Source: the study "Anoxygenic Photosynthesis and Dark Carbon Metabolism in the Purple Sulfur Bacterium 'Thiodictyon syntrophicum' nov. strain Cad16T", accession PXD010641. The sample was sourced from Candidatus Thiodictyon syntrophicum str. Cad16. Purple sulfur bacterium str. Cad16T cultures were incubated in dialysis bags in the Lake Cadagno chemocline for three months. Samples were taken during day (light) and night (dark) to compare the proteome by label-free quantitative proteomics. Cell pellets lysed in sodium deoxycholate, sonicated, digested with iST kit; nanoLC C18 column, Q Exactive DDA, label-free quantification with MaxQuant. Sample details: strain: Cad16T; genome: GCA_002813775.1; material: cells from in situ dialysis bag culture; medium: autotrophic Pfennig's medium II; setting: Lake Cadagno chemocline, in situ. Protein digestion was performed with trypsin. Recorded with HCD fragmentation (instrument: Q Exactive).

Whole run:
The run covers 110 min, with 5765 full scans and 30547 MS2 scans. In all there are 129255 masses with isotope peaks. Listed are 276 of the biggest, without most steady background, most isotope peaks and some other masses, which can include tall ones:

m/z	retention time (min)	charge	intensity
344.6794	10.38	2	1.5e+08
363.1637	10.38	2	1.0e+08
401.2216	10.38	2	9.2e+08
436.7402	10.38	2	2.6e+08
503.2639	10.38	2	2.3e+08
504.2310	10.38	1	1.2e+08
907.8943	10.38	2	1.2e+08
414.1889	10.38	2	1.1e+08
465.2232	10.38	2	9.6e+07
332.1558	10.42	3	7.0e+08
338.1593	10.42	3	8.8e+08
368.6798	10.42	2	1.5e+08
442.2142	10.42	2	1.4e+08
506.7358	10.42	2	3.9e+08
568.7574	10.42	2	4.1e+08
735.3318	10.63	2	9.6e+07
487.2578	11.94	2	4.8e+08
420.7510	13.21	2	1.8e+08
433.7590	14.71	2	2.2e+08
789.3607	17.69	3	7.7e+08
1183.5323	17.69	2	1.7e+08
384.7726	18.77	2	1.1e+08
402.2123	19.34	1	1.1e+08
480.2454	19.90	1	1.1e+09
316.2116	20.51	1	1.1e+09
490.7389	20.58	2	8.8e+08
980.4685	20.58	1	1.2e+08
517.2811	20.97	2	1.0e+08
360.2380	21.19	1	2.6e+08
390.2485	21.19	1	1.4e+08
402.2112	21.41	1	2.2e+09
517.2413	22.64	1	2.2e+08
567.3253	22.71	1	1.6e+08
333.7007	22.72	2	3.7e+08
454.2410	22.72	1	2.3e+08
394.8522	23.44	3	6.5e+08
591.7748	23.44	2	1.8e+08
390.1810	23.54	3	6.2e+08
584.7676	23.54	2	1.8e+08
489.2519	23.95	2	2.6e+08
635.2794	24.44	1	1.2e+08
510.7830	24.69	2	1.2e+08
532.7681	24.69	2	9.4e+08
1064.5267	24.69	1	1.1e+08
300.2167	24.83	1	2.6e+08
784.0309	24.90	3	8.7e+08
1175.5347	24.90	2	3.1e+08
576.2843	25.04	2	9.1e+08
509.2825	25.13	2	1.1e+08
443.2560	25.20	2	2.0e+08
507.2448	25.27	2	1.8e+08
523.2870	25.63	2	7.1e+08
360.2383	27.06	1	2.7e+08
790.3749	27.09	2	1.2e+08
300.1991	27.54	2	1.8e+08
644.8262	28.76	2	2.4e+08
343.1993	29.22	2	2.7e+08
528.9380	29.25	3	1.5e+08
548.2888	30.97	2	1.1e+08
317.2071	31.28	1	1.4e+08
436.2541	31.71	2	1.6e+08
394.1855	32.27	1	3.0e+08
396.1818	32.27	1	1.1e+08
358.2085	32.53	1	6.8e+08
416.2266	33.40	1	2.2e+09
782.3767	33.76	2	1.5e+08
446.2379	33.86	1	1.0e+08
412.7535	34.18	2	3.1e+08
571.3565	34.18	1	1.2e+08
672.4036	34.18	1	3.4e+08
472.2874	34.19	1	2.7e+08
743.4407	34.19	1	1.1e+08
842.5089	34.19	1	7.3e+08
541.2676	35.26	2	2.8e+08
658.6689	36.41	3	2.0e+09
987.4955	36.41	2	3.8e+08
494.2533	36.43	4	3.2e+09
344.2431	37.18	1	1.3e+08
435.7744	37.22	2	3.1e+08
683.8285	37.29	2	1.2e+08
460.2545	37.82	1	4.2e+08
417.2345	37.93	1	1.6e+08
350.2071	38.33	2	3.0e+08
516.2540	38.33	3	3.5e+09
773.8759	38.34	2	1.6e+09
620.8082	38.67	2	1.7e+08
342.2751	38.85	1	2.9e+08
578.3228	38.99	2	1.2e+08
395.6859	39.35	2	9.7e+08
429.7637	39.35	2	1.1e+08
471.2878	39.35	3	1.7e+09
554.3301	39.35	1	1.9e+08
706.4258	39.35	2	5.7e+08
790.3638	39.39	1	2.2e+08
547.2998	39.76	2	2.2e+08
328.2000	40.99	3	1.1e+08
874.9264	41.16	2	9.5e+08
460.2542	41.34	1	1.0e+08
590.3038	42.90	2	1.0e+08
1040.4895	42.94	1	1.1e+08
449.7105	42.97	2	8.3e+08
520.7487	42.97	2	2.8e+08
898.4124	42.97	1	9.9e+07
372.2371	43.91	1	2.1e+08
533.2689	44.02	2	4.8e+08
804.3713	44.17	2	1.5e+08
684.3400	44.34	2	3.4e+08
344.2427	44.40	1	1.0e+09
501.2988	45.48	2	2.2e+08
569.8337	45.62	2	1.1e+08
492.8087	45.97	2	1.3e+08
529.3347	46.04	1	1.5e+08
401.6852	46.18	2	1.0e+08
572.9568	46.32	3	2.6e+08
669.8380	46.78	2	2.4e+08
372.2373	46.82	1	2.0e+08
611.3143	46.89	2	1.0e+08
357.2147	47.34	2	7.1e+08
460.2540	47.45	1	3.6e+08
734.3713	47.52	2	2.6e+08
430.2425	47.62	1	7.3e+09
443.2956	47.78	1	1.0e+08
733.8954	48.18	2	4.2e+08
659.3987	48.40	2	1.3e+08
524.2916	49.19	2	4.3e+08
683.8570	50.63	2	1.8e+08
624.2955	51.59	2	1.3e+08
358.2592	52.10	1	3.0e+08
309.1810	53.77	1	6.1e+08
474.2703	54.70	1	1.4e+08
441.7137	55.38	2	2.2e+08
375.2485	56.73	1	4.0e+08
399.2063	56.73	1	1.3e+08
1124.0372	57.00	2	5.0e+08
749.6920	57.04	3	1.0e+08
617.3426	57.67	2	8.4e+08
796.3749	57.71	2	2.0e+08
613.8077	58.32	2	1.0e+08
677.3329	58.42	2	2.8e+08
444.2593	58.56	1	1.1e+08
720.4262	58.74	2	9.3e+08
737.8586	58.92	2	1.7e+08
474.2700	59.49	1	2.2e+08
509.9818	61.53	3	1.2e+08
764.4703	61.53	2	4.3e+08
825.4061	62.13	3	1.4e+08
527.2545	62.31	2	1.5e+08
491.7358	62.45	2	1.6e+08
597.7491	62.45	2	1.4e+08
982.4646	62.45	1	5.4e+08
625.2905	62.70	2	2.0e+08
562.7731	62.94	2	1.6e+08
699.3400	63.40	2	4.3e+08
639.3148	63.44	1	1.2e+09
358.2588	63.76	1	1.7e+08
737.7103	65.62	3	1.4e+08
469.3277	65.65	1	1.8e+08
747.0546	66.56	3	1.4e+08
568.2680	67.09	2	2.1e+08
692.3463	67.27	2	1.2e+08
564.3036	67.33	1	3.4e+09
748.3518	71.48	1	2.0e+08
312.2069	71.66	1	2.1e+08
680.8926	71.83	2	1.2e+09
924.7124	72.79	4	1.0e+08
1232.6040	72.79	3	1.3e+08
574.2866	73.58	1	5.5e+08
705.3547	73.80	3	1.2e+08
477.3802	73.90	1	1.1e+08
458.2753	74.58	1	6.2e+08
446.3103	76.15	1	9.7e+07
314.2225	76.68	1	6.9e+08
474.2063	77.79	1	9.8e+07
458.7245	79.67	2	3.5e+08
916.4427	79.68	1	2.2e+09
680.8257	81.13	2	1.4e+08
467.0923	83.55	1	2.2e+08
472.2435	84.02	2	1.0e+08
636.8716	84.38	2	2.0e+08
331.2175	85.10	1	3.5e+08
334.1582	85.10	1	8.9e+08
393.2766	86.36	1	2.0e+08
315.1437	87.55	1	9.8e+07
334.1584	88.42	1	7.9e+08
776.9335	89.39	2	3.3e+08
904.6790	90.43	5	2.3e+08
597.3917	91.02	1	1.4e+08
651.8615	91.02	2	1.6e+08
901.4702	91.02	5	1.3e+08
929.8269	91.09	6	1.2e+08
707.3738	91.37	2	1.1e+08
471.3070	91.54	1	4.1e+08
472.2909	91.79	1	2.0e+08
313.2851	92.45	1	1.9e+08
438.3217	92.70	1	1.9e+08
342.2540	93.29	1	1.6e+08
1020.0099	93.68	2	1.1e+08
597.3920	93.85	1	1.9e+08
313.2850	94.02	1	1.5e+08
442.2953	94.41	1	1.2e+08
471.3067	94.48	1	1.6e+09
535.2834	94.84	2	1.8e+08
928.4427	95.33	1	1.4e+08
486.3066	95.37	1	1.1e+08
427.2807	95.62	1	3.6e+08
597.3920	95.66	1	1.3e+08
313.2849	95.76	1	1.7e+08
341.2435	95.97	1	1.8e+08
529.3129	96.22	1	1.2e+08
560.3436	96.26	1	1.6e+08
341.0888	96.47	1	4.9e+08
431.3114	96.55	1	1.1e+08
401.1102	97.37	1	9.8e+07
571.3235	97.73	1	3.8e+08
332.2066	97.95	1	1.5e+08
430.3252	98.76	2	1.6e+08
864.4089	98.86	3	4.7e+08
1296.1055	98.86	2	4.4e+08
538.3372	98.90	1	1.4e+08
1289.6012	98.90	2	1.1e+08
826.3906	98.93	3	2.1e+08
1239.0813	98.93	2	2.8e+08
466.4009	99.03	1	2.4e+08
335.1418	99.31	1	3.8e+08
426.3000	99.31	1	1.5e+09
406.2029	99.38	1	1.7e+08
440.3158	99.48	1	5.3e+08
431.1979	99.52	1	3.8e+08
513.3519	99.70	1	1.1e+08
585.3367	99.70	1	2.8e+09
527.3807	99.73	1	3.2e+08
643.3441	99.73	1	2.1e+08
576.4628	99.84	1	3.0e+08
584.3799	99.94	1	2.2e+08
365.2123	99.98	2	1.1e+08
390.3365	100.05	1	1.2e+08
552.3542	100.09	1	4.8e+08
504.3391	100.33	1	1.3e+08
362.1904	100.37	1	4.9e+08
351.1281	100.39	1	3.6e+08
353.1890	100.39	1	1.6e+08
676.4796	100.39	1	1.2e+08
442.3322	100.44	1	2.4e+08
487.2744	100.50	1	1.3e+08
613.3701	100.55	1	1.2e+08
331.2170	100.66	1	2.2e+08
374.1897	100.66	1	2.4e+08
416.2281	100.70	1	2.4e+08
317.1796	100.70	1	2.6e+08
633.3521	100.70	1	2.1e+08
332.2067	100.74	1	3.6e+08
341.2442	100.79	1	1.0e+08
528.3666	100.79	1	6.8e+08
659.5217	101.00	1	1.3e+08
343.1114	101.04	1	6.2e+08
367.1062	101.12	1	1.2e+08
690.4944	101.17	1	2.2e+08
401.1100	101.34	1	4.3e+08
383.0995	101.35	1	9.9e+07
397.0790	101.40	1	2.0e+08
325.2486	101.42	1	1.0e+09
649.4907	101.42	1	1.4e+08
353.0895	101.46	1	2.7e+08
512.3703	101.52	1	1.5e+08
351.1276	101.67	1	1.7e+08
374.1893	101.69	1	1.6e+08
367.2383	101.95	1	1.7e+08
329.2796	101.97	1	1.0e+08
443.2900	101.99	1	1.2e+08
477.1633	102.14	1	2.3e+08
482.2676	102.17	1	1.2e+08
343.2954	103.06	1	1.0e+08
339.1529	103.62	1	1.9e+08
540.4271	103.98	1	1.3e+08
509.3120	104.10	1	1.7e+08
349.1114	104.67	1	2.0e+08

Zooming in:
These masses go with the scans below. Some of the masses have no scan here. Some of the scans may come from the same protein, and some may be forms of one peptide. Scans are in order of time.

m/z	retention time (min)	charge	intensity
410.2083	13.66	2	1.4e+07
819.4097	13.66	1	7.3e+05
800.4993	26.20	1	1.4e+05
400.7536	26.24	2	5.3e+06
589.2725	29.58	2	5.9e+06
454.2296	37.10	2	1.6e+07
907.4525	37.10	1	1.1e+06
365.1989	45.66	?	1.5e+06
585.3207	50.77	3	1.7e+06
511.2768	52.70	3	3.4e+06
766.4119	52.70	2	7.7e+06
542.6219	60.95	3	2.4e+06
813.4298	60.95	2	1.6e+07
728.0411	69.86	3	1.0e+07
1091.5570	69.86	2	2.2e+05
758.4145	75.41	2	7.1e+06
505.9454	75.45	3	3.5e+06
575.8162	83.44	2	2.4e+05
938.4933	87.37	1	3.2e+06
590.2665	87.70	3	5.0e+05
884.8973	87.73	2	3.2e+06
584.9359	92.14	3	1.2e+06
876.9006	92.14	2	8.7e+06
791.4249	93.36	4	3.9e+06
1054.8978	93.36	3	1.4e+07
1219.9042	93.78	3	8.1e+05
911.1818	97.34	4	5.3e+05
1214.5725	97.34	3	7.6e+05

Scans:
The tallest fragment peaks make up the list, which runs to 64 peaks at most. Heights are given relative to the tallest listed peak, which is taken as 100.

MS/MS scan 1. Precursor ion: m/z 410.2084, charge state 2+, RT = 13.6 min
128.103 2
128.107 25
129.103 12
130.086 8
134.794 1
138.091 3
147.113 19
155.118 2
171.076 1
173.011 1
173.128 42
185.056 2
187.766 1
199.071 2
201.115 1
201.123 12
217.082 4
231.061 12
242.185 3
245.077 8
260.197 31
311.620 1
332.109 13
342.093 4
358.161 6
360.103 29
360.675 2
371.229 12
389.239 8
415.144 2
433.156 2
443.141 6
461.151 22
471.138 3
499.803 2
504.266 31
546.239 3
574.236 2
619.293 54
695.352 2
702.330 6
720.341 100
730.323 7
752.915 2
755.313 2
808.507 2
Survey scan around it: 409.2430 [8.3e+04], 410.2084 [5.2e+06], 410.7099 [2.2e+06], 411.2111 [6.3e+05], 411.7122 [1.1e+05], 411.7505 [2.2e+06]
Peak identities: 147.113 = y1 +K, 260.197 = y2 +L, 389.239 = y3 +E, 504.266 = y4 +D, 619.293 = y5 +D, 720.341 = y6 +T, 360.675 = y6^2, 201.123 = b2 +VT, 129.103 = y1-18, 130.086 = y1-17, 242.185 = y2-18, 371.229 = y3-18, 702.330 = y6-18, 173.128 = a2, 199.071 = internal TD-18, 217.082 = internal TD, 231.061 = internal DD, 245.077 = internal DE, 332.109 = internal TDD, 342.093 = internal DDE-18, 358.161 = internal DEL, 360.103 = internal DDE, 461.151 = internal TDDE
Putative peptide: VTDDELK
Estimated confidence: high, 99%

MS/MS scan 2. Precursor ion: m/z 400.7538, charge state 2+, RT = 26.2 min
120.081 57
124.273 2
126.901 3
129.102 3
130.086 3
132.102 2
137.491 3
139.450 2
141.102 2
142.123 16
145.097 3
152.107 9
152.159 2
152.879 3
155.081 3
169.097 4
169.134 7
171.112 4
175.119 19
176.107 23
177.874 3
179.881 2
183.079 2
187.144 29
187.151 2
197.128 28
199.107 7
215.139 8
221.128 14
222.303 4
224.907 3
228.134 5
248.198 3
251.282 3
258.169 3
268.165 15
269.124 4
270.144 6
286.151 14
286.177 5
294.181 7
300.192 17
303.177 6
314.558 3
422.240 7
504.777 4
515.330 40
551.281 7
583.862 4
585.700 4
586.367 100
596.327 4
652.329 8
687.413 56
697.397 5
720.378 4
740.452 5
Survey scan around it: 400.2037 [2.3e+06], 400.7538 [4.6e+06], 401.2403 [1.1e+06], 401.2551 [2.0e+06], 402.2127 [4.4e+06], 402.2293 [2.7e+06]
Peak identities: 175.119 = y1 +R, 303.177 = y2 +Q, 515.330 = y4 +LV, 258.169 = y4^2, 586.367 = y5 +A, 687.413 = y6 +T, 215.139 = b2 +LT, 286.177 = b3 +A, 286.151 = y2-17, 197.128 = b2-18, 268.165 = b3-18, 187.144 = a2, 228.134 = internal VQ
Putative peptide: LTALVQR
Estimated confidence: high, 99%

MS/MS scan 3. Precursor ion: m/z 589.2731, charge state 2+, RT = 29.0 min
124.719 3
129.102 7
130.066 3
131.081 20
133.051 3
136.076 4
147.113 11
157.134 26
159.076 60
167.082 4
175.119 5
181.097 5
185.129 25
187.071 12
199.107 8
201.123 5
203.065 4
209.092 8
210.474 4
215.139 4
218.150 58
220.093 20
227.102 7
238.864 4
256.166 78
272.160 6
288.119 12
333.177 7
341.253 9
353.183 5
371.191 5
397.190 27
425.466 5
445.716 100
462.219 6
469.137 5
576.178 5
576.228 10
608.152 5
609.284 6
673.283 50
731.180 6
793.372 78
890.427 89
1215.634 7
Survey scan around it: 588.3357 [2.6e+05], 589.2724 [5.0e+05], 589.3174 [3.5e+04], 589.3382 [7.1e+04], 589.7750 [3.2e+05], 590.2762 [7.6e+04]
Peak identities: 147.113 = y1 +K, 218.150 = y2 +A, 333.177 = y3 +D, 462.219 = y4 +E, 609.284 = y5 +F, 793.372 = y7 +PS, 397.190 = y7^2, 890.427 = y8 +P, 445.716 = y8^2, 159.076 = b2 +TG, 288.119 = b3 +E, 129.102 = y1-18, 201.123 = y2-17, 131.081 = a2, 187.071 = internal GE, 199.107 = internal EP-28, 209.092 = internal EP-18, 227.102 = internal EP, 576.228 = internal PSFED, 673.283 = internal PPSFED
Putative peptide: TGEPPSFEDAK
Estimated confidence: high, 99%

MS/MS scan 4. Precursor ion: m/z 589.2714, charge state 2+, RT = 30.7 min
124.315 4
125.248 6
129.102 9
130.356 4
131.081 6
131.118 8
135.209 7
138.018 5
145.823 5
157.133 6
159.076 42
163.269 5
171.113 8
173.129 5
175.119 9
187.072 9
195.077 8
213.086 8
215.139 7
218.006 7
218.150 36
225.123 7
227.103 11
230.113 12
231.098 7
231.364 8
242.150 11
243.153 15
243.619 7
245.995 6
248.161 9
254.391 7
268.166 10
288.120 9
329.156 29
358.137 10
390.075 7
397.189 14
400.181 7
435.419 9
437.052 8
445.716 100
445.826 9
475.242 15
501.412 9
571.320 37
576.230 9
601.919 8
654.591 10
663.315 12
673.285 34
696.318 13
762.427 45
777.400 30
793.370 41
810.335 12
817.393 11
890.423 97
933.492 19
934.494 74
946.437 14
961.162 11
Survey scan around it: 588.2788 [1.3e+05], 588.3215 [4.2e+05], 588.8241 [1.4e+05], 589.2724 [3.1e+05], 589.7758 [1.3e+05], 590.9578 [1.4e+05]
Same precursor as scan 3, but 2 min later. The peaks in common include that scan's b2, b3, y2, y7, y7^2, y8 and y8^2.
Peak identities: 218.150 = y2 +AK, 696.318 = y6, 793.370 = y7 +P, 397.189 = y7^2, 890.423 = y8 +P, 445.716 = y8^2, 159.076 = b2 +TG, 288.120 = b3 +E, 129.102 = y1-18, 131.081 = a2, 576.230 = internal PSFED, 673.285 = internal PPSFED
Putative peptide: TGEPPSFEDAK
Estimated confidence: high, 98%

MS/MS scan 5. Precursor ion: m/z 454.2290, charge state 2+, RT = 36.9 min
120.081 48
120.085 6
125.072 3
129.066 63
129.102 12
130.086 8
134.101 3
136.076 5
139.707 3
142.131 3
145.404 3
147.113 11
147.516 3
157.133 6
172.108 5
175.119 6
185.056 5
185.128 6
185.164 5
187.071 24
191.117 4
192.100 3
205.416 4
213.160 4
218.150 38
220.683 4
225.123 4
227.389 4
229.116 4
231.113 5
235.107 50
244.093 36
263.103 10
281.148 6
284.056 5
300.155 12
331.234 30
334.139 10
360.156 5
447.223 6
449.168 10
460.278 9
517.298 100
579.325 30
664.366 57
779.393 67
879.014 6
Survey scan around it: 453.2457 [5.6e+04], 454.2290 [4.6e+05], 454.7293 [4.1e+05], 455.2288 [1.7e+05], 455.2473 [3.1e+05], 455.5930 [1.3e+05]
Peak identities: 147.113 = y1 +K, 218.150 = y2 +A, 331.234 = y3 +L, 460.278 = y4 +E, 517.298 = y5 +G, 664.366 = y6 +F, 779.393 = y7 +D, 129.066 = b2 +GA, 244.093 = b3 +D, 129.102 = y1-18, 130.086 = y1-17, 157.133 = internal LA-28, 185.128 = internal LA, 187.071 = internal AD, 235.107 = internal DF-28, 263.103 = internal DF, 300.155 = internal GEL, 334.139 = internal ADF, 447.223 = internal FGEL, 449.168 = internal DFGE, 120.081 = immonium F
Putative peptide: GADFGELAK
Estimated confidence: high, 99%

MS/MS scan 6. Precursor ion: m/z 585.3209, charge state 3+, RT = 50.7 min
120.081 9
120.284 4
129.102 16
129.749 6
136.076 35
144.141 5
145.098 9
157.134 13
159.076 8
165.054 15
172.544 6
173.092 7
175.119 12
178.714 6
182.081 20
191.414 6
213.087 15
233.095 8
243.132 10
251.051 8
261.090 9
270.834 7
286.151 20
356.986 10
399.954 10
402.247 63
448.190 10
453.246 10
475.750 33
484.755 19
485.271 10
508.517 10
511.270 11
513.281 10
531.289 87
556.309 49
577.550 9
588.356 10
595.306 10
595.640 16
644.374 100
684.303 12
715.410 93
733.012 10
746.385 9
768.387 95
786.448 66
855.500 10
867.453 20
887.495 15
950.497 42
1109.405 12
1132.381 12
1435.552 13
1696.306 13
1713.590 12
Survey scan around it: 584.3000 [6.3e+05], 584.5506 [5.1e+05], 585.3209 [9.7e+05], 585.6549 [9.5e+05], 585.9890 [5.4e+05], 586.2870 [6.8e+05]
Peak identities: 175.119 = y1 +R, 402.247 = y3 +VQ, 531.289 = y4 +E, 644.374 = y5 +I, 715.410 = y6 +A, 786.448 = y7 +A, 887.495 = y8 +T, 485.271 = b4, 556.309 = b5 +A, 768.387 = b7 +PD, 867.453 = b8 +V, 484.755 = b9^2 +T, 286.151 = y2-17, 513.281 = y4-18, 950.497 = b9-18, 475.750 = b9-18^2, 511.270 = b10-18^2, 145.098 = internal TA-28, 173.092 = internal TA, 213.087 = internal PD, 243.132 = internal IE
Putative peptide: KLQDAPDVTAAIEVQR
Estimated confidence: high, 99%

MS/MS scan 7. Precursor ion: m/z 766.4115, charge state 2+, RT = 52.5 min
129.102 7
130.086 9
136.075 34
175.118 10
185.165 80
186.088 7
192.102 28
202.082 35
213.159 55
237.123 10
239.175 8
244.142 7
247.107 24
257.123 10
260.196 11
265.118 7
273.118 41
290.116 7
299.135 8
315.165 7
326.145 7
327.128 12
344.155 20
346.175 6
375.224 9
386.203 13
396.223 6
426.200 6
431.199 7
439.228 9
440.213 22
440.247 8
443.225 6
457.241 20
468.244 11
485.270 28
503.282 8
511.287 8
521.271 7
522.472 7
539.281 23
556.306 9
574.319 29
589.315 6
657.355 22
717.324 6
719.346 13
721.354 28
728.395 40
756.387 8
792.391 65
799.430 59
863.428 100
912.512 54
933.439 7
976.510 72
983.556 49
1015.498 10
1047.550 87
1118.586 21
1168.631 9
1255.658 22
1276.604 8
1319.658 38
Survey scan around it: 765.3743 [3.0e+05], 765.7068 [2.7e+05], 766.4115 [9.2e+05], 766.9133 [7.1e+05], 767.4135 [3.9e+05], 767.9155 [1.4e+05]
Peak identities: 260.196 = y2 +LK, 375.224 = y3 +D, 503.282 = y4 +Q, 574.319 = y5 +A, 721.354 = y6 +M(ox), 792.391 = y7 +A, 863.428 = y8 +A, 976.510 = y9 +L, 1047.550 = y10 +A, 1118.586 = y11 +A, 1319.658 = y13 +SN, 213.159 = b2 +VL, 485.270 = b5 +SNA, 556.306 = b6 +A, 129.102 = y1-18, 130.086 = y1-17, 657.355 = y6-64, 728.395 = y7-64, 799.430 = y8-64, 912.512 = y9-64, 983.556 = y10-64, 1168.631 = y12-64, 1255.658 = y13-64, 396.223 = b4-18, 468.244 = b5-17, 539.281 = b6-17, 185.165 = a2, 186.088 = internal NA, 202.082 = internal SN, 257.123 = internal NAA, 273.118 = internal SNA, 290.116 = internal AAM(ox), 315.165 = internal LSN, 344.155 = internal SNAA, 386.203 = internal LSNA
Putative peptide: VLSNAALAAM(ox)AQDLK
Estimated confidence: high, 99%

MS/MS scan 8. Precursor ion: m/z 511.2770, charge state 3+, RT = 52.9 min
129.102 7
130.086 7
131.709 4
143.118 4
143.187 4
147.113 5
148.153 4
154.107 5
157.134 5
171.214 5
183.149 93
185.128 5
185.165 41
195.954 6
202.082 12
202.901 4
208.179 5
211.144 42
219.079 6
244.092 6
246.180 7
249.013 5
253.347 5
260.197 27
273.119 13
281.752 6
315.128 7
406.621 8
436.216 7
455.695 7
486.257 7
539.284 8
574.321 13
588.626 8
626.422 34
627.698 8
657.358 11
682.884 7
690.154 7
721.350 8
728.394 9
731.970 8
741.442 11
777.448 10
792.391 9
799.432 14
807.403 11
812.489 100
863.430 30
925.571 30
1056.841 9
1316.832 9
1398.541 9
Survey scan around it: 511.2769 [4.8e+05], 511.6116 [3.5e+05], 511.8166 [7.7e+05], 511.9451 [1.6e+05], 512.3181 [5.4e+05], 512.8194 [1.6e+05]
Same neutral mass as scan 7, in a different charge state and at about the same time. Recurring here: scan 7's y2, y5, y6, y7 and y8.
Peak identities: 147.113 = y1 +K, 260.197 = y2 +L, 574.321 = y5 +AQD, 721.350 = y6 +M(ox), 792.391 = y7 +A, 863.430 = y8 +A, 129.102 = y1-18, 130.086 = y1-17, 486.257 = y4-17, 657.358 = y6-64, 728.394 = y7-64, 799.432 = y8-64, 539.284 = b6-17, 185.165 = a2, 273.119 = internal SNA, 315.128 = internal AQD
Putative peptide: VLSNAALAAM(ox)AQDLK
Estimated confidence: fairly high, 90%

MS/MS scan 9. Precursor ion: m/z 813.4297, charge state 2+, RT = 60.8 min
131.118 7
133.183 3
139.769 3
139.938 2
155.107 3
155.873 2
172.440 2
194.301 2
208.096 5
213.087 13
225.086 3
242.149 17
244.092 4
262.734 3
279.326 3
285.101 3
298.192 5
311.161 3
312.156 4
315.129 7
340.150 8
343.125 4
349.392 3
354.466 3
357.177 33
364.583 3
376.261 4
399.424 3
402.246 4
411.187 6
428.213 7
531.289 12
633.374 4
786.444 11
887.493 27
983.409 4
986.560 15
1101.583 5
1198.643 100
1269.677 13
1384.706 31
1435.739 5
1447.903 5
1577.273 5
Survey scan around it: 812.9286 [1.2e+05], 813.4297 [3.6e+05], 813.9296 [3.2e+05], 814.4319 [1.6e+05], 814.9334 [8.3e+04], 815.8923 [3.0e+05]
Compared with scan 6, the neutral mass is about 128.10 Da lighter. Recurring here: that scan's y3, y4, y7 and y8. Moved by the same mass: that scan's b4 to 357.177 (b3 here), b5 to 428.213 (b4 here).
Peak identities: 402.246 = y3 +VQR, 531.289 = y4 +E, 786.444 = y7 +AAI, 887.493 = y8 +T, 986.560 = y9 +V, 1101.583 = y10 +D, 1198.643 = y11 +P, 1269.677 = y12 +A, 1384.706 = y13 +D, 242.149 = b2 +LQ, 357.177 = b3 +D, 428.213 = b4 +A, 340.150 = b3-17, 411.187 = b4-17, 213.087 = internal PD, 244.092 = internal QD, 312.156 = internal PDV, 315.129 = internal QDA
Putative peptide: LQDAPDVTAAIEVQR
Estimated confidence: high, 99%

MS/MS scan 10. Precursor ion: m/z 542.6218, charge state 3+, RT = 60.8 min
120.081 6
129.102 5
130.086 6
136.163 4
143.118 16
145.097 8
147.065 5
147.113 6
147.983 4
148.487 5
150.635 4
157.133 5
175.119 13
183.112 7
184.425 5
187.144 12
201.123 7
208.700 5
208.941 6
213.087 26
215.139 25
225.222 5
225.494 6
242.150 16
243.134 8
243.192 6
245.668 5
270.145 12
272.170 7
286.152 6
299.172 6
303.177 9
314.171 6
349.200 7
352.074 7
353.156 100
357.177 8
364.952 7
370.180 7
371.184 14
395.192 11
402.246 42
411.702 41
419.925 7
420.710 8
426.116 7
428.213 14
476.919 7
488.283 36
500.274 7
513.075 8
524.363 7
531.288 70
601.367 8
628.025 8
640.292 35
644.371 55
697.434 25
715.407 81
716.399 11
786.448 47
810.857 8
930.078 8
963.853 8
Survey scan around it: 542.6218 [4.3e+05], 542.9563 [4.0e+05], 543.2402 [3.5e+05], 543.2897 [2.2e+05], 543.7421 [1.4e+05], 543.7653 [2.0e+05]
The same neutral mass as scan 9, in a different charge state and at about the same time. Recurring here: scan 9's b2, b3, b4, y3, y4 and y7.
Peak identities: 175.119 = y1 +R, 303.177 = y2 +Q, 402.246 = y3 +V, 531.288 = y4 +E, 644.371 = y5 +I, 715.407 = y6 +A, 786.448 = y7 +A, 242.150 = b2 +LQ, 357.177 = b3 +D, 428.213 = b4 +A, 640.292 = b6 +PD, 286.152 = y2-17, 349.200 = y6-18^2, 183.112 = internal VT-18, 201.123 = internal VT, 213.087 = internal PD, 215.139 = internal IE-28, 243.134 = internal IE, 314.171 = internal AIE
Putative peptide: LQDAPDVTAAIEVQR
Estimated confidence: high, 99%

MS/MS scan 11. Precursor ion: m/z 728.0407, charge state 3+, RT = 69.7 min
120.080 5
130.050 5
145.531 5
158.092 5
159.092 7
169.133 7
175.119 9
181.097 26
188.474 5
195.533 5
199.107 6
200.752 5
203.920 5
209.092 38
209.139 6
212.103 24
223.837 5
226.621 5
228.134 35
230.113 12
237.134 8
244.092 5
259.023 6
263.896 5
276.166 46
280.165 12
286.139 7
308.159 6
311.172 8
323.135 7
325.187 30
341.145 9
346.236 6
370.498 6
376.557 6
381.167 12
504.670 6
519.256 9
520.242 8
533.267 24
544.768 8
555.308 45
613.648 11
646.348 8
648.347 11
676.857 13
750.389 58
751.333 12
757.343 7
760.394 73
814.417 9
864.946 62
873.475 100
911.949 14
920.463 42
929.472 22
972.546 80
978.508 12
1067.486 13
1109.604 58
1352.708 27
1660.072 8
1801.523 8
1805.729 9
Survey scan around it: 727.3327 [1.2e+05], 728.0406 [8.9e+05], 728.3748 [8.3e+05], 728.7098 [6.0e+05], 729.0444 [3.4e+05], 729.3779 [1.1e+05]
Peak identities: 175.119 = y1 +R, 276.166 = y2 +T, 533.267 = y4 +QE, 646.348 = y5 +L, 760.394 = y6 +N, 873.475 = y7 +I, 972.546 = y8 +V, 1109.604 = y9 +H, 555.308 = y9^2, 648.347 = y10^2 +W, 1352.708 = y11 +G, 676.857 = y11^2, 750.389 = y12^2 +F, 814.417 = y13^2 +Q, 864.946 = y14^2 +T, 978.508 = y16^2 +VQ, 158.092 = y1-17, 920.463 = y15-17^2, 209.092 = b2-18, 308.159 = b3-18, 199.107 = a2, 209.139 = internal HV-28, 212.103 = internal QT-18, 228.134 = internal VQ, 230.113 = internal QT, 237.134 = internal HV, 325.187 = internal PVQ, 381.167 = internal GWH, 120.080 = immonium F, 159.092 = immonium W
Putative peptide: EPVQTQFGWHVINLQETR
Estimated confidence: high, 99%

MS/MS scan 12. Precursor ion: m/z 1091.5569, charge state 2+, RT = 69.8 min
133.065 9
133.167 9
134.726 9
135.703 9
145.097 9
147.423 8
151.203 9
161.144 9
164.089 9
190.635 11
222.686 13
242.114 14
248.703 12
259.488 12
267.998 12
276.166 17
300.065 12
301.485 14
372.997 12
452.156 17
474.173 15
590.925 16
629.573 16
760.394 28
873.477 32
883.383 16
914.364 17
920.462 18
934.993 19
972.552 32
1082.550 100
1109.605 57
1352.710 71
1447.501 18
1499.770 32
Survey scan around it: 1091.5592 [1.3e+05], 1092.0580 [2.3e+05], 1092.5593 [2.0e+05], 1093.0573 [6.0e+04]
The same neutral mass as scan 11, at another charge and at about the same time. Shared peaks include that scan's y2, y6, y7, y8, y9 and y11.
Peak identities: 276.166 = y2 +TR, 760.394 = y6, 873.477 = y7 +I, 972.552 = y8 +V, 1109.605 = y9 +H, 1352.710 = y11 +GW, 1499.770 = y12 +F, 920.462 = y15-17^2, 1082.550 = precursor-18^2
Putative peptide: EPVQTQFGWHVINLQETR
Estimated confidence: fairly high, 90%

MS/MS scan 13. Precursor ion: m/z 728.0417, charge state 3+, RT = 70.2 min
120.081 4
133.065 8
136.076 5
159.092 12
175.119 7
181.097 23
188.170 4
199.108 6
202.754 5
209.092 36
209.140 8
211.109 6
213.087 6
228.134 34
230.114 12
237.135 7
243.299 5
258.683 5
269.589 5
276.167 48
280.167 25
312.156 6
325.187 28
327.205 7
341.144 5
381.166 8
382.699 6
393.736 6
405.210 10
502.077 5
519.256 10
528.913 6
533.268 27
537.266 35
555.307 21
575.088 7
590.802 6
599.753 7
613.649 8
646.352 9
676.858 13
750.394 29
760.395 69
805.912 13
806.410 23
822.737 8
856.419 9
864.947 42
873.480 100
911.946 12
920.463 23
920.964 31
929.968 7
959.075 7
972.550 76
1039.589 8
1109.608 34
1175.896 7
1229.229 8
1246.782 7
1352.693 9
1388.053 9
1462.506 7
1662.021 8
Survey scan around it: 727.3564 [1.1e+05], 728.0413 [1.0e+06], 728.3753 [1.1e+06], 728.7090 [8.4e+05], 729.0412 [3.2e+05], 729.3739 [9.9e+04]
The same precursor as scan 11. The peaks in common include that scan's y6, y7, y8, y9, y9^2, y11^2, y12^2 and y14^2.
Peak identities: 175.119 = y1 +R, 276.167 = y2 +T, 405.210 = y3 +E, 533.268 = y4 +Q, 646.352 = y5 +L, 760.395 = y6 +N, 873.480 = y7 +I, 972.550 = y8 +V, 1109.608 = y9 +H, 555.307 = y9^2, 676.858 = y11^2 +GW, 750.394 = y12^2 +F, 864.947 = y14^2 +TQ, 805.912 = y13-17^2, 920.463 = y15-17^2, 209.092 = b2-18, 537.266 = b5-18, 199.108 = a2, 209.140 = internal HV-28, 228.134 = internal VQ, 230.114 = internal QT, 237.135 = internal HV, 325.187 = internal PVQ, 327.205 = internal VIN, 381.166 = internal GWH, 120.081 = immonium F, 159.092 = immonium W, 806.410 = y13-17^2+i, 920.964 = y15-17^2+i
Putative peptide: EPVQTQFGWHVINLQETR
Estimated confidence: high, 99%

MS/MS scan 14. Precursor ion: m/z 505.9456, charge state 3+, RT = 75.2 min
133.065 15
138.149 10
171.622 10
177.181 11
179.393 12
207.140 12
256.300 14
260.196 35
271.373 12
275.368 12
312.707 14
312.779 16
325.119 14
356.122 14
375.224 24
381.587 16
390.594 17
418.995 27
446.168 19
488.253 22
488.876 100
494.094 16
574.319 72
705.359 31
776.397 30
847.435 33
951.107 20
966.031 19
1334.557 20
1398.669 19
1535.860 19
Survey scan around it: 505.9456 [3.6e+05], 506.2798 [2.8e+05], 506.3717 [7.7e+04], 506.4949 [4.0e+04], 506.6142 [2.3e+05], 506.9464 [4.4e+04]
Compared with scan 7, the neutral mass is about 15.99 Da lighter. The peaks in common include scan 7's y2, y3 and y5. Moved by the same mass: scan 7's y6 to 705.359, y7 to 776.397, y8 to 847.435.
Peak identities: 260.196 = y2 +LK, 375.224 = y3 +D, 574.319 = y5 +AQ, 705.359 = y6 +M, 776.397 = y7 +A, 847.435 = y8 +A, 446.168 = internal MAQD
Putative peptide: VLSNAALAAMAQDLK
Estimated confidence: fairly high, 90%

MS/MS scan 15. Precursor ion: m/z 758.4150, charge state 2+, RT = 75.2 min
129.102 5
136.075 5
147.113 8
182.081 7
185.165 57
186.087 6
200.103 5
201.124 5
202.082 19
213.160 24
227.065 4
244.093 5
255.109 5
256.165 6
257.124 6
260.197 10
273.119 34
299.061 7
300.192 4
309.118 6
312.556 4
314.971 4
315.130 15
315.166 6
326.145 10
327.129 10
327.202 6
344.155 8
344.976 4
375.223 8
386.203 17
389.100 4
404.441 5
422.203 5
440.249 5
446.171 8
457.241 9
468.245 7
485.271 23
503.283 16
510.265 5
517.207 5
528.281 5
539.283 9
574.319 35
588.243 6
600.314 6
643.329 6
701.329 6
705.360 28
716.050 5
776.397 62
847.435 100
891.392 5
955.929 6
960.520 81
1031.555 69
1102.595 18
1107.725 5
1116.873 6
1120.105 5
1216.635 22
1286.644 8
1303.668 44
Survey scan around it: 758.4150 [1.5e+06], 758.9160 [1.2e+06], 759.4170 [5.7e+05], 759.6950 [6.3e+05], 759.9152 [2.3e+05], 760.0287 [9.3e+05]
Same neutral mass as scan 14, at another charge and at about the same time. Recurring here: that scan's y2, y3, y5, y6, y7 and y8.
Peak identities: 147.113 = y1 +K, 260.197 = y2 +L, 375.223 = y3 +D, 503.283 = y4 +Q, 574.319 = y5 +A, 705.360 = y6 +M, 776.397 = y7 +A, 847.435 = y8 +A, 960.520 = y9 +L, 1031.555 = y10 +A, 1102.595 = y11 +A, 1216.635 = y12 +N, 1303.668 = y13 +S, 213.160 = b2 +VL, 300.192 = b3 +S, 485.271 = b5 +NA, 129.102 = y1-18, 1286.644 = y13-17, 643.329 = y13-18^2, 468.245 = b5-17, 539.283 = b6-17, 185.165 = a2, 186.087 = internal NA, 200.103 = internal AQ, 201.124 = internal LS, 202.082 = internal SN, 244.093 = internal QD, 255.109 = internal SNA-18, 256.165 = internal AAL, 257.124 = internal NAA, 273.119 = internal SNA, 315.130 = internal AQD, 315.166 = internal LSN, 327.202 = internal AALA, 344.155 = internal SNAA, 386.203 = internal LSNA, 446.171 = internal MAQD
Putative peptide: VLSNAALAAMAQDLK
Estimated confidence: high, 99%

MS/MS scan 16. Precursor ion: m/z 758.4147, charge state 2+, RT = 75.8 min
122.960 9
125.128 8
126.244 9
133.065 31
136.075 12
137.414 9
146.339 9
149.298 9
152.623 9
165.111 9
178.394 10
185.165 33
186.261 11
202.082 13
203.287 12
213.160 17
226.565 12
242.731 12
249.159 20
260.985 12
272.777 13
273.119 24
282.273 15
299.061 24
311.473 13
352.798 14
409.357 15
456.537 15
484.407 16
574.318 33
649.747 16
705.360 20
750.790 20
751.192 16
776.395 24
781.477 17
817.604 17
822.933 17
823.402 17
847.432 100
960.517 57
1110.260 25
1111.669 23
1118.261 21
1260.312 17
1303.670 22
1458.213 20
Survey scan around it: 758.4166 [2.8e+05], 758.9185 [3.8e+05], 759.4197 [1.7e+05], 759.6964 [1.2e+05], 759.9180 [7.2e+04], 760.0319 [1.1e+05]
Same neutral mass as scan 14, in a different charge state. The peaks in common include that scan's y5, y6, y7 and y8.
Peak identities: 574.318 = y5, 705.360 = y6 +M, 776.395 = y7 +A, 847.432 = y8 +A, 960.517 = y9 +L, 1303.670 = y13, 213.160 = b2 +VL, 185.165 = a2, 273.119 = internal SNA
Putative peptide: VLSNAALAAMAQDLK
Estimated confidence: fairly high, 90%

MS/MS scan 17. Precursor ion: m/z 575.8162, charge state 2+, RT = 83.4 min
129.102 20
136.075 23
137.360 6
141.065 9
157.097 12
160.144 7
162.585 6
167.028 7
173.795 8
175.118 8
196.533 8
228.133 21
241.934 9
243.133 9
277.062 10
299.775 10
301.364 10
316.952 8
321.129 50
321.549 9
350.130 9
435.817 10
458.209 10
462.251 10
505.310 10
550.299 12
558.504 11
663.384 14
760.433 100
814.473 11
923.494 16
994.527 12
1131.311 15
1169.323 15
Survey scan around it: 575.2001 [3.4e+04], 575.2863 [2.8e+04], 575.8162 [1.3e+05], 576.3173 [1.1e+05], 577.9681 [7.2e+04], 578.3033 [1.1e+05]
Peak identities: 175.118 = y1 +R, 550.299 = y4 +DLF, 663.384 = y5 +L, 760.433 = y6 +P, 923.494 = y7 +Y, 462.251 = y7^2, 994.527 = y8 +A, 157.097 = b2 +GV, 228.133 = b3 +A, 129.102 = a2, 136.075 = immonium Y
Putative peptide: GVAYPLDLFR
Estimated confidence: high, 99%

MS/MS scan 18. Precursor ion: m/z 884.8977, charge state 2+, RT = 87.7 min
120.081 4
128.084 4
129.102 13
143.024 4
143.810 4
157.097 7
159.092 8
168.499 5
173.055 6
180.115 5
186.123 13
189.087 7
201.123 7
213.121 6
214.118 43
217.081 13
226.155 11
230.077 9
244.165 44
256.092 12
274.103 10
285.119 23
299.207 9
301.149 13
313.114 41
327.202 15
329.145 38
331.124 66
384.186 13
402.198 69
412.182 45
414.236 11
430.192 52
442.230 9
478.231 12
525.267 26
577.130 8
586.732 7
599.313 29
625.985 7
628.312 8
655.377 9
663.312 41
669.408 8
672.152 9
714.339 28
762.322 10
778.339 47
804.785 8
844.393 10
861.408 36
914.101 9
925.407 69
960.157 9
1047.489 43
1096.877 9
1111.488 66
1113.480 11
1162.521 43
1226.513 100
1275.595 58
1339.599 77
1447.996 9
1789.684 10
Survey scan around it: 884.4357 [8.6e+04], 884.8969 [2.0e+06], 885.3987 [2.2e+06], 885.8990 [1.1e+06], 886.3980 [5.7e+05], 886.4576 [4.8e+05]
Peak identities: 244.165 = y2 +PK, 478.231 = y4 +SM(ox), 663.312 = y6 +AN, 778.339 = y7 +D, 925.407 = y8 +F, 1111.488 = y9 +W, 1226.513 = y10 +D, 1339.599 = y11 +L, 217.081 = b2 +TD, 274.103 = b3 +G, 331.124 = b4 +G, 430.192 = b5 +V, 129.102 = y1-18, 226.155 = y2-18, 327.202 = y3-64, 414.236 = y4-64, 599.313 = y6-64, 714.339 = y7-64, 861.408 = y8-64, 1047.489 = y9-64, 1162.521 = y10-64, 1275.595 = y11-64, 256.092 = b3-18, 313.114 = b4-18, 412.182 = b5-18, 525.267 = b6-18, 189.087 = a2, 402.198 = a5, 157.097 = internal GV, 173.055 = internal DG, 214.118 = internal GGV, 230.077 = internal DGG, 329.145 = internal DGGV, 120.081 = immonium F, 159.092 = immonium W
Putative peptide: TDGGVLDWFDANSM(ox)PK
Estimated confidence: high, 99%

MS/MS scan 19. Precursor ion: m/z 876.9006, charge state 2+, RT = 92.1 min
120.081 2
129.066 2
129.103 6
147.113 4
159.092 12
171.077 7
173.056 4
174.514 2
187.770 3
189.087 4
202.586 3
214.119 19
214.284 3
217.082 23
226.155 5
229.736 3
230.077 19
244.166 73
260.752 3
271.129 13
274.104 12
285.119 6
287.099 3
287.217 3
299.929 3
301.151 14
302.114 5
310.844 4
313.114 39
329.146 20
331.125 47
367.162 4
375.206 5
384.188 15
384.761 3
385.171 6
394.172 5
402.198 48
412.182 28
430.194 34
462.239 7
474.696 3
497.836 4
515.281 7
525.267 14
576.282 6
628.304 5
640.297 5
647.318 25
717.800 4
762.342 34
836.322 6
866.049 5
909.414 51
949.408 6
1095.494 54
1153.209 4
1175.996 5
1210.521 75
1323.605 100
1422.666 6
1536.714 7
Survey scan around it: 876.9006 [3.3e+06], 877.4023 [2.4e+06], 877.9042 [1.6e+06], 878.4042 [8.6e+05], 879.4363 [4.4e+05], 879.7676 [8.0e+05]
Against scan 18, the neutral mass is about 15.99 Da lighter. Shared peaks include that scan's b2, b3, b4, b5 and y2. Shifted by that mass: that scan's y4 to 462.239, y6 to 647.318, y7 to 762.342, y8 to 909.414, y9 to 1095.494.
Peak identities: 147.113 = y1 +K, 244.166 = y2 +P, 375.206 = y3 +M, 462.239 = y4 +S, 576.282 = y5 +N, 647.318 = y6 +A, 762.342 = y7 +D, 909.414 = y8 +F, 1095.494 = y9 +W, 1210.521 = y10 +D, 1323.605 = y11 +L, 1422.666 = y12 +V, 1536.714 = y14 +GG, 217.082 = b2 +TD, 274.104 = b3 +G, 331.125 = b4 +G, 430.194 = b5 +V, 129.103 = y1-18, 226.155 = y2-18, 313.114 = b4-18, 412.182 = b5-18, 525.267 = b6-18, 640.297 = b7-18, 189.087 = a2, 402.198 = a5, 173.056 = internal DG, 214.119 = internal GGV, 230.077 = internal DGG, 302.114 = internal DW, 329.146 = internal DGGV, 120.081 = immonium F, 159.092 = immonium W
Putative peptide: TDGGVLDWFDANSMPK
Estimated confidence: high, 99%

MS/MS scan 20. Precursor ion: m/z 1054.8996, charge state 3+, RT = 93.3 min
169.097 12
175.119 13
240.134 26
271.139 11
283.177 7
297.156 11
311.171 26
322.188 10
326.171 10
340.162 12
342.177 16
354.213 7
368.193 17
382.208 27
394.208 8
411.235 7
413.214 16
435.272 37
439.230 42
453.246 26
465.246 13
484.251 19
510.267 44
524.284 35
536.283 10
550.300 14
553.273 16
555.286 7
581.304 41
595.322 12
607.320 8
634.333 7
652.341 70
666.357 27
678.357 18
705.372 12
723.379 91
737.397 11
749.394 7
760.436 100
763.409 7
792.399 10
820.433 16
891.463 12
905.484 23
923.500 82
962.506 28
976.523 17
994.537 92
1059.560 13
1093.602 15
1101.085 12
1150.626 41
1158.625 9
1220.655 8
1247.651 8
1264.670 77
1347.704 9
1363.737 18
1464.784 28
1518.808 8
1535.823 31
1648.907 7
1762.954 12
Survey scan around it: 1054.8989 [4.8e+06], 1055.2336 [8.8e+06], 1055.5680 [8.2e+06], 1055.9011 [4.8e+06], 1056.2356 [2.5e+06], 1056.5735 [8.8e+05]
Compared with scan 17, this peptide measures about 2012.06 Da heavier. Recurring here: that scan's y1, y4, y6, y7 and y8.
Peak identities: 175.119 = y1 +R, 322.188 = y2 +F, 435.272 = y3 +L, 550.300 = y4 +D, 760.436 = y6 +PL, 923.500 = y7 +Y, 994.537 = y8 +A, 1093.602 = y9 +V, 1150.626 = y10 +G, 1264.670 = y11 +N, 1363.737 = y12 +V, 1464.784 = y13 +T, 1535.823 = y14 +A, 1648.907 = y15 +I, 1762.954 = y16 +N, 1101.085 = y21^2, 1220.655 = y24^2 +PAA, 297.156 = b4, 368.193 = b5 +A, 439.230 = b6 +A, 510.267 = b7 +A, 581.304 = b8 +A, 652.341 = b9 +A, 723.379 = b10 +A, 820.433 = b11 +P, 891.463 = b12 +A, 962.506 = b13 +A, 1059.560 = b14 +P, 905.484 = y7-18, 453.246 = y7-18^2, 976.523 = y8-18, 1247.651 = y11-17, 1518.808 = y14-17, 634.333 = b9-18, 705.372 = b10-18, 411.235 = a6, 169.097 = internal AP, 240.134 = internal AAP, 271.139 = internal VNG, 311.171 = internal AAPA, 326.171 = internal PLD, 340.162 = internal PGAN, 342.177 = internal GANV, 382.208 = internal PAAAA, 394.208 = internal PAAPG, 465.246 = internal PAAPGA, 553.273 = internal PGANVN
Putative peptide: GAAPAAAAAAPAAPGANVNIATVNGVAYPLDLFR
Estimated confidence: high, 99%

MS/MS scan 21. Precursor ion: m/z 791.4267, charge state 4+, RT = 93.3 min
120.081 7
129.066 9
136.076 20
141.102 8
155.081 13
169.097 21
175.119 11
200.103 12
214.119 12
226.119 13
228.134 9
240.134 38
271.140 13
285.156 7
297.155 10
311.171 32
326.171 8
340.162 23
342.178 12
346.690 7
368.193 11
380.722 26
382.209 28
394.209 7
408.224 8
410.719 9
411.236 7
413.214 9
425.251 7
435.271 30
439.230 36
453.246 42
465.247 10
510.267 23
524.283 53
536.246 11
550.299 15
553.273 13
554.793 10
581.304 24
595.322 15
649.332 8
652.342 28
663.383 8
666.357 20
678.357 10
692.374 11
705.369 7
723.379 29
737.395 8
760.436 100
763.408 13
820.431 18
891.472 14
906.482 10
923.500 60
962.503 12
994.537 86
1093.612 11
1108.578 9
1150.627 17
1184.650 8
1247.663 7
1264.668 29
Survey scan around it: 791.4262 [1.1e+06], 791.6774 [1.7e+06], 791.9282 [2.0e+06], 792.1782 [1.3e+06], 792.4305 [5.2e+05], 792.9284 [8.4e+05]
Same neutral mass as scan 20, in a different charge state and at about the same time. Recurring here: scan 20's y3, y4, y6, y7, y8, y9, y10 and y11.
Peak identities: 175.119 = y1 +R, 435.271 = y3 +LF, 550.299 = y4 +D, 663.383 = y5 +L, 760.436 = y6 +P, 380.722 = y6^2, 923.500 = y7 +Y, 994.537 = y8 +A, 1093.612 = y9 +V, 1150.627 = y10 +G, 1264.668 = y11 +N, 129.066 = b2 +GA, 200.103 = b3 +A, 297.155 = b4 +P, 368.193 = b5 +A, 439.230 = b6 +A, 510.267 = b7 +A, 581.304 = b8 +A, 652.342 = b9 +A, 723.379 = b10 +A, 820.431 = b11 +P, 891.472 = b12 +A, 962.503 = b13 +A, 453.246 = y7-18^2, 705.369 = b10-18, 411.236 = a6, 141.102 = internal AP-28, 155.081 = internal PG, 169.097 = internal AP, 214.119 = internal NV, 226.119 = internal APG, 228.134 = internal NI, 240.134 = internal AAP, 271.140 = internal VNG, 285.156 = internal ANV, 311.171 = internal AAPA, 326.171 = internal PLD, 340.162 = internal PGAN, 342.178 = internal GANV, 382.209 = internal PAAAA, 394.209 = internal PAAPG, 465.247 = internal PAAPGA, 553.273 = internal PGANVN, 120.081 = immonium F, 136.076 = immonium Y
Putative peptide: GAAPAAAAAAPAAPGANVNIATVNGVAYPLDLFR
Estimated confidence: high, 99%

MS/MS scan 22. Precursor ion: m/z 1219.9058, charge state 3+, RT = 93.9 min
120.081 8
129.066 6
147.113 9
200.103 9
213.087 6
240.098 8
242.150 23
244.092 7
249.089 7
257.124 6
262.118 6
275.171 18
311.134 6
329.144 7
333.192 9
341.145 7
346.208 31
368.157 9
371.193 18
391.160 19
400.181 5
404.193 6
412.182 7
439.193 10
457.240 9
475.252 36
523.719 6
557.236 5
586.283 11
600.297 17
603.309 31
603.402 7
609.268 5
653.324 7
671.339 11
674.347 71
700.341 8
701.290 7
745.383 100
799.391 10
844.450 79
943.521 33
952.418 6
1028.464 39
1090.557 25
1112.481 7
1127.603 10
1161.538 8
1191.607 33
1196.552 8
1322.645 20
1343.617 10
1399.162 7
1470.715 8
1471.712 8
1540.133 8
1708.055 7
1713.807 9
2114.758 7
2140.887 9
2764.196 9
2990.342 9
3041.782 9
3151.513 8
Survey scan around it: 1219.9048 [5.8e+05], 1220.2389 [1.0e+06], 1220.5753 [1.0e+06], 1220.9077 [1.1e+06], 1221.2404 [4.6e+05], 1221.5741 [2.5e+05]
Peak identities: 147.113 = y1 +K, 275.171 = y2 +Q, 346.208 = y3 +A, 475.252 = y4 +E, 603.309 = y5 +Q, 674.347 = y6 +A, 745.383 = y7 +A, 844.450 = y8 +V, 943.521 = y9 +V, 1090.557 = y10 +M(ox), 1191.607 = y11 +T, 1322.645 = y12 +M, 242.150 = b2 +LQ, 371.193 = b3 +E, 600.297 = b5 +TQ, 671.339 = b6 +A, 799.391 = b7 +Q, 1028.464 = b9 +ND, 1196.552 = b11 +PA, 1343.617 = b12 +F, 457.240 = y4-18, 586.283 = y5-17, 1127.603 = y11-64, 653.324 = b6-18, 200.103 = internal QA, 213.087 = internal DP, 244.092 = internal NE, 249.089 = internal TM(ox), 257.124 = internal QQ, 262.118 = internal FN, 311.134 = internal AQE-18, 329.144 = internal AQE, 391.160 = internal FNE, 400.181 = internal AAQE, 404.193 = internal FQQ, 700.341 = internal PAFQQQ, 120.081 = immonium F
Putative peptide: LQETQAQNDPAFQQQAFNEFMTM(ox)VVAAQEAQK
Estimated confidence: high, 99%

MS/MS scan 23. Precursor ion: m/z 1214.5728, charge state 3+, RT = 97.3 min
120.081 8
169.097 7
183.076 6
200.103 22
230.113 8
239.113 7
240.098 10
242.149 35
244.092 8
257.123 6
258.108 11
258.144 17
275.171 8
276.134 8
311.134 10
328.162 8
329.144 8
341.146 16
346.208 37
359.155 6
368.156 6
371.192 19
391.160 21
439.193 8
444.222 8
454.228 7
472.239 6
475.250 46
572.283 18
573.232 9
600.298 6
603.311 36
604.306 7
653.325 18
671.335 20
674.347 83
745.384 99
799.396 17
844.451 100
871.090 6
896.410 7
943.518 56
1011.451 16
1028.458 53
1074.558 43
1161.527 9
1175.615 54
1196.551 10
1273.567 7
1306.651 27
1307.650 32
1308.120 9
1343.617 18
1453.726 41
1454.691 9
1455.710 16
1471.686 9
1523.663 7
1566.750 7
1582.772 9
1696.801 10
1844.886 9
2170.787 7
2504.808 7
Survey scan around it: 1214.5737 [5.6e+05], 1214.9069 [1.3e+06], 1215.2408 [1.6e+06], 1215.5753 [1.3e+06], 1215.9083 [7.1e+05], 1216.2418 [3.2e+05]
Against scan 22, this peptide measures about 16.00 Da lighter. Recurring here: that scan's y2, y3, y4, y5, y6, y7, y8 and y9. Moved by the same mass: scan 22's y10 to 1074.558, y11 to 1175.615, y12 to 1306.651.
Peak identities: 275.171 = y2 +QK, 346.208 = y3 +A, 475.250 = y4 +E, 603.311 = y5 +Q, 674.347 = y6 +A, 745.384 = y7 +A, 844.451 = y8 +V, 943.518 = y9 +V, 1074.558 = y10 +M, 1175.615 = y11 +T, 1306.651 = y12 +M, 1453.726 = y13 +F, 1582.772 = y14 +E, 1696.801 = y15 +N, 242.149 = b2 +LQ, 371.192 = b3 +E, 472.239 = b4 +T, 600.298 = b5 +Q, 671.335 = b6 +A, 799.396 = b7 +Q, 1028.458 = b9 +ND, 1196.551 = b11 +PA, 1343.617 = b12 +F, 1471.686 = b13 +Q, 258.144 = y2-17, 454.228 = b4-18, 653.325 = b6-18, 896.410 = b8-17, 169.097 = internal PA, 200.103 = internal QA, 230.113 = internal TQ, 240.098 = internal QE-18, 244.092 = internal NE, 257.123 = internal QQ, 258.108 = internal QE, 276.134 = internal FQ, 311.134 = internal AQE-18, 328.162 = internal QAQ, 329.144 = internal AQE, 341.146 = internal QET-18, 359.155 = internal QET, 391.160 = internal FNE, 444.222 = internal PAFQ, 572.283 = internal PAFQQ, 120.081 = immonium F, 1307.650 = y12+i
Putative peptide: LQETQAQNDPAFQQQAFNEFMTMVVAAQEAQK
Estimated confidence: high, 99%

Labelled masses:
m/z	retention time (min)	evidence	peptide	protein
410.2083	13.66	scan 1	VTDDELK	peptidylprolyl isomerase (A0A2K8UCW5)
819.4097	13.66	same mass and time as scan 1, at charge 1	VTDDELK	peptidylprolyl isomerase (A0A2K8UCW5)
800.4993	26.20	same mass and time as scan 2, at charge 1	LTALVQR	peptidylprolyl isomerase (A0A2K8UCW5)
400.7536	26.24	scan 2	LTALVQR	peptidylprolyl isomerase (A0A2K8UCW5)
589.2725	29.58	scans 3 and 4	TGEPPSFEDAK	peptidylprolyl isomerase (A0A2K8UCW5)
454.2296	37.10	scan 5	GADFGELAK	peptidylprolyl isomerase (A0A2K8UCW5)
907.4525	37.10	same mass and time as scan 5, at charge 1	GADFGELAK	peptidylprolyl isomerase (A0A2K8UCW5)
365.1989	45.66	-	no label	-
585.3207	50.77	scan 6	KLQDAPDVTAAIEVQR	peptidylprolyl isomerase (A0A2K8UCW5)
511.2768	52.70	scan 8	VLSNAALAAM(ox)AQDLK	peptidylprolyl isomerase (A0A2K8UCW5)
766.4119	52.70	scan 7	VLSNAALAAM(ox)AQDLK	peptidylprolyl isomerase (A0A2K8UCW5)
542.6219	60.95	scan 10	LQDAPDVTAAIEVQR	peptidylprolyl isomerase (A0A2K8UCW5)
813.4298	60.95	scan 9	LQDAPDVTAAIEVQR	peptidylprolyl isomerase (A0A2K8UCW5)
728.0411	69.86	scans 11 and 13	EPVQTQFGWHVINLQETR	peptidylprolyl isomerase (A0A2K8UCW5)
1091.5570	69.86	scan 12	EPVQTQFGWHVINLQETR	peptidylprolyl isomerase (A0A2K8UCW5)
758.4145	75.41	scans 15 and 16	VLSNAALAAMAQDLK	peptidylprolyl isomerase (A0A2K8UCW5)
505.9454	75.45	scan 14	VLSNAALAAMAQDLK	peptidylprolyl isomerase (A0A2K8UCW5)
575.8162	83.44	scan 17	GVAYPLDLFR	peptidylprolyl isomerase (A0A2K8UCW5)
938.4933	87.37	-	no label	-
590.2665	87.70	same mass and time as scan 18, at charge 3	TDGGVLDWFDANSM(ox)PK	peptidylprolyl isomerase (A0A2K8UCW5)
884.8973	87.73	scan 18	TDGGVLDWFDANSM(ox)PK	peptidylprolyl isomerase (A0A2K8UCW5)
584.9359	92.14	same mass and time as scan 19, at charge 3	TDGGVLDWFDANSMPK	peptidylprolyl isomerase (A0A2K8UCW5)
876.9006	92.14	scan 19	TDGGVLDWFDANSMPK	peptidylprolyl isomerase (A0A2K8UCW5)
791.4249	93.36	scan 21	GAAPAAAAAAPAAPGANVNIATVNGVAYPLDLFR	peptidylprolyl isomerase (A0A2K8UCW5)
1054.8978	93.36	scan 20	GAAPAAAAAAPAAPGANVNIATVNGVAYPLDLFR	peptidylprolyl isomerase (A0A2K8UCW5)
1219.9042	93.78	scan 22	LQETQAQNDPAFQQQAFNEFMTM(ox)VVAAQEAQK	peptidylprolyl isomerase (A0A2K8UCW5)
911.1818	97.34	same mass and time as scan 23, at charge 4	LQETQAQNDPAFQQQAFNEFMTMVVAAQEAQK	peptidylprolyl isomerase (A0A2K8UCW5)
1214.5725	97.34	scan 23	LQETQAQNDPAFQQQAFNEFMTMVVAAQEAQK	peptidylprolyl isomerase (A0A2K8UCW5)

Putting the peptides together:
- Scans 1, 2, 3, 4, 5, 6, 7, 8, 9, 10, 11, 12, 13, 14, 15, 16, 17, 18, 19, 20, 21, 22 and 23: 12 peptides of peptidylprolyl isomerase (THSYN_19480, A0A2K8UCW5, Candidatus Thiodictyon). These scans cover residues 30-63, 70-101, 103-118, 121-142, 180-188, 198-213, 230-258 and 261-267 of its 315 residues.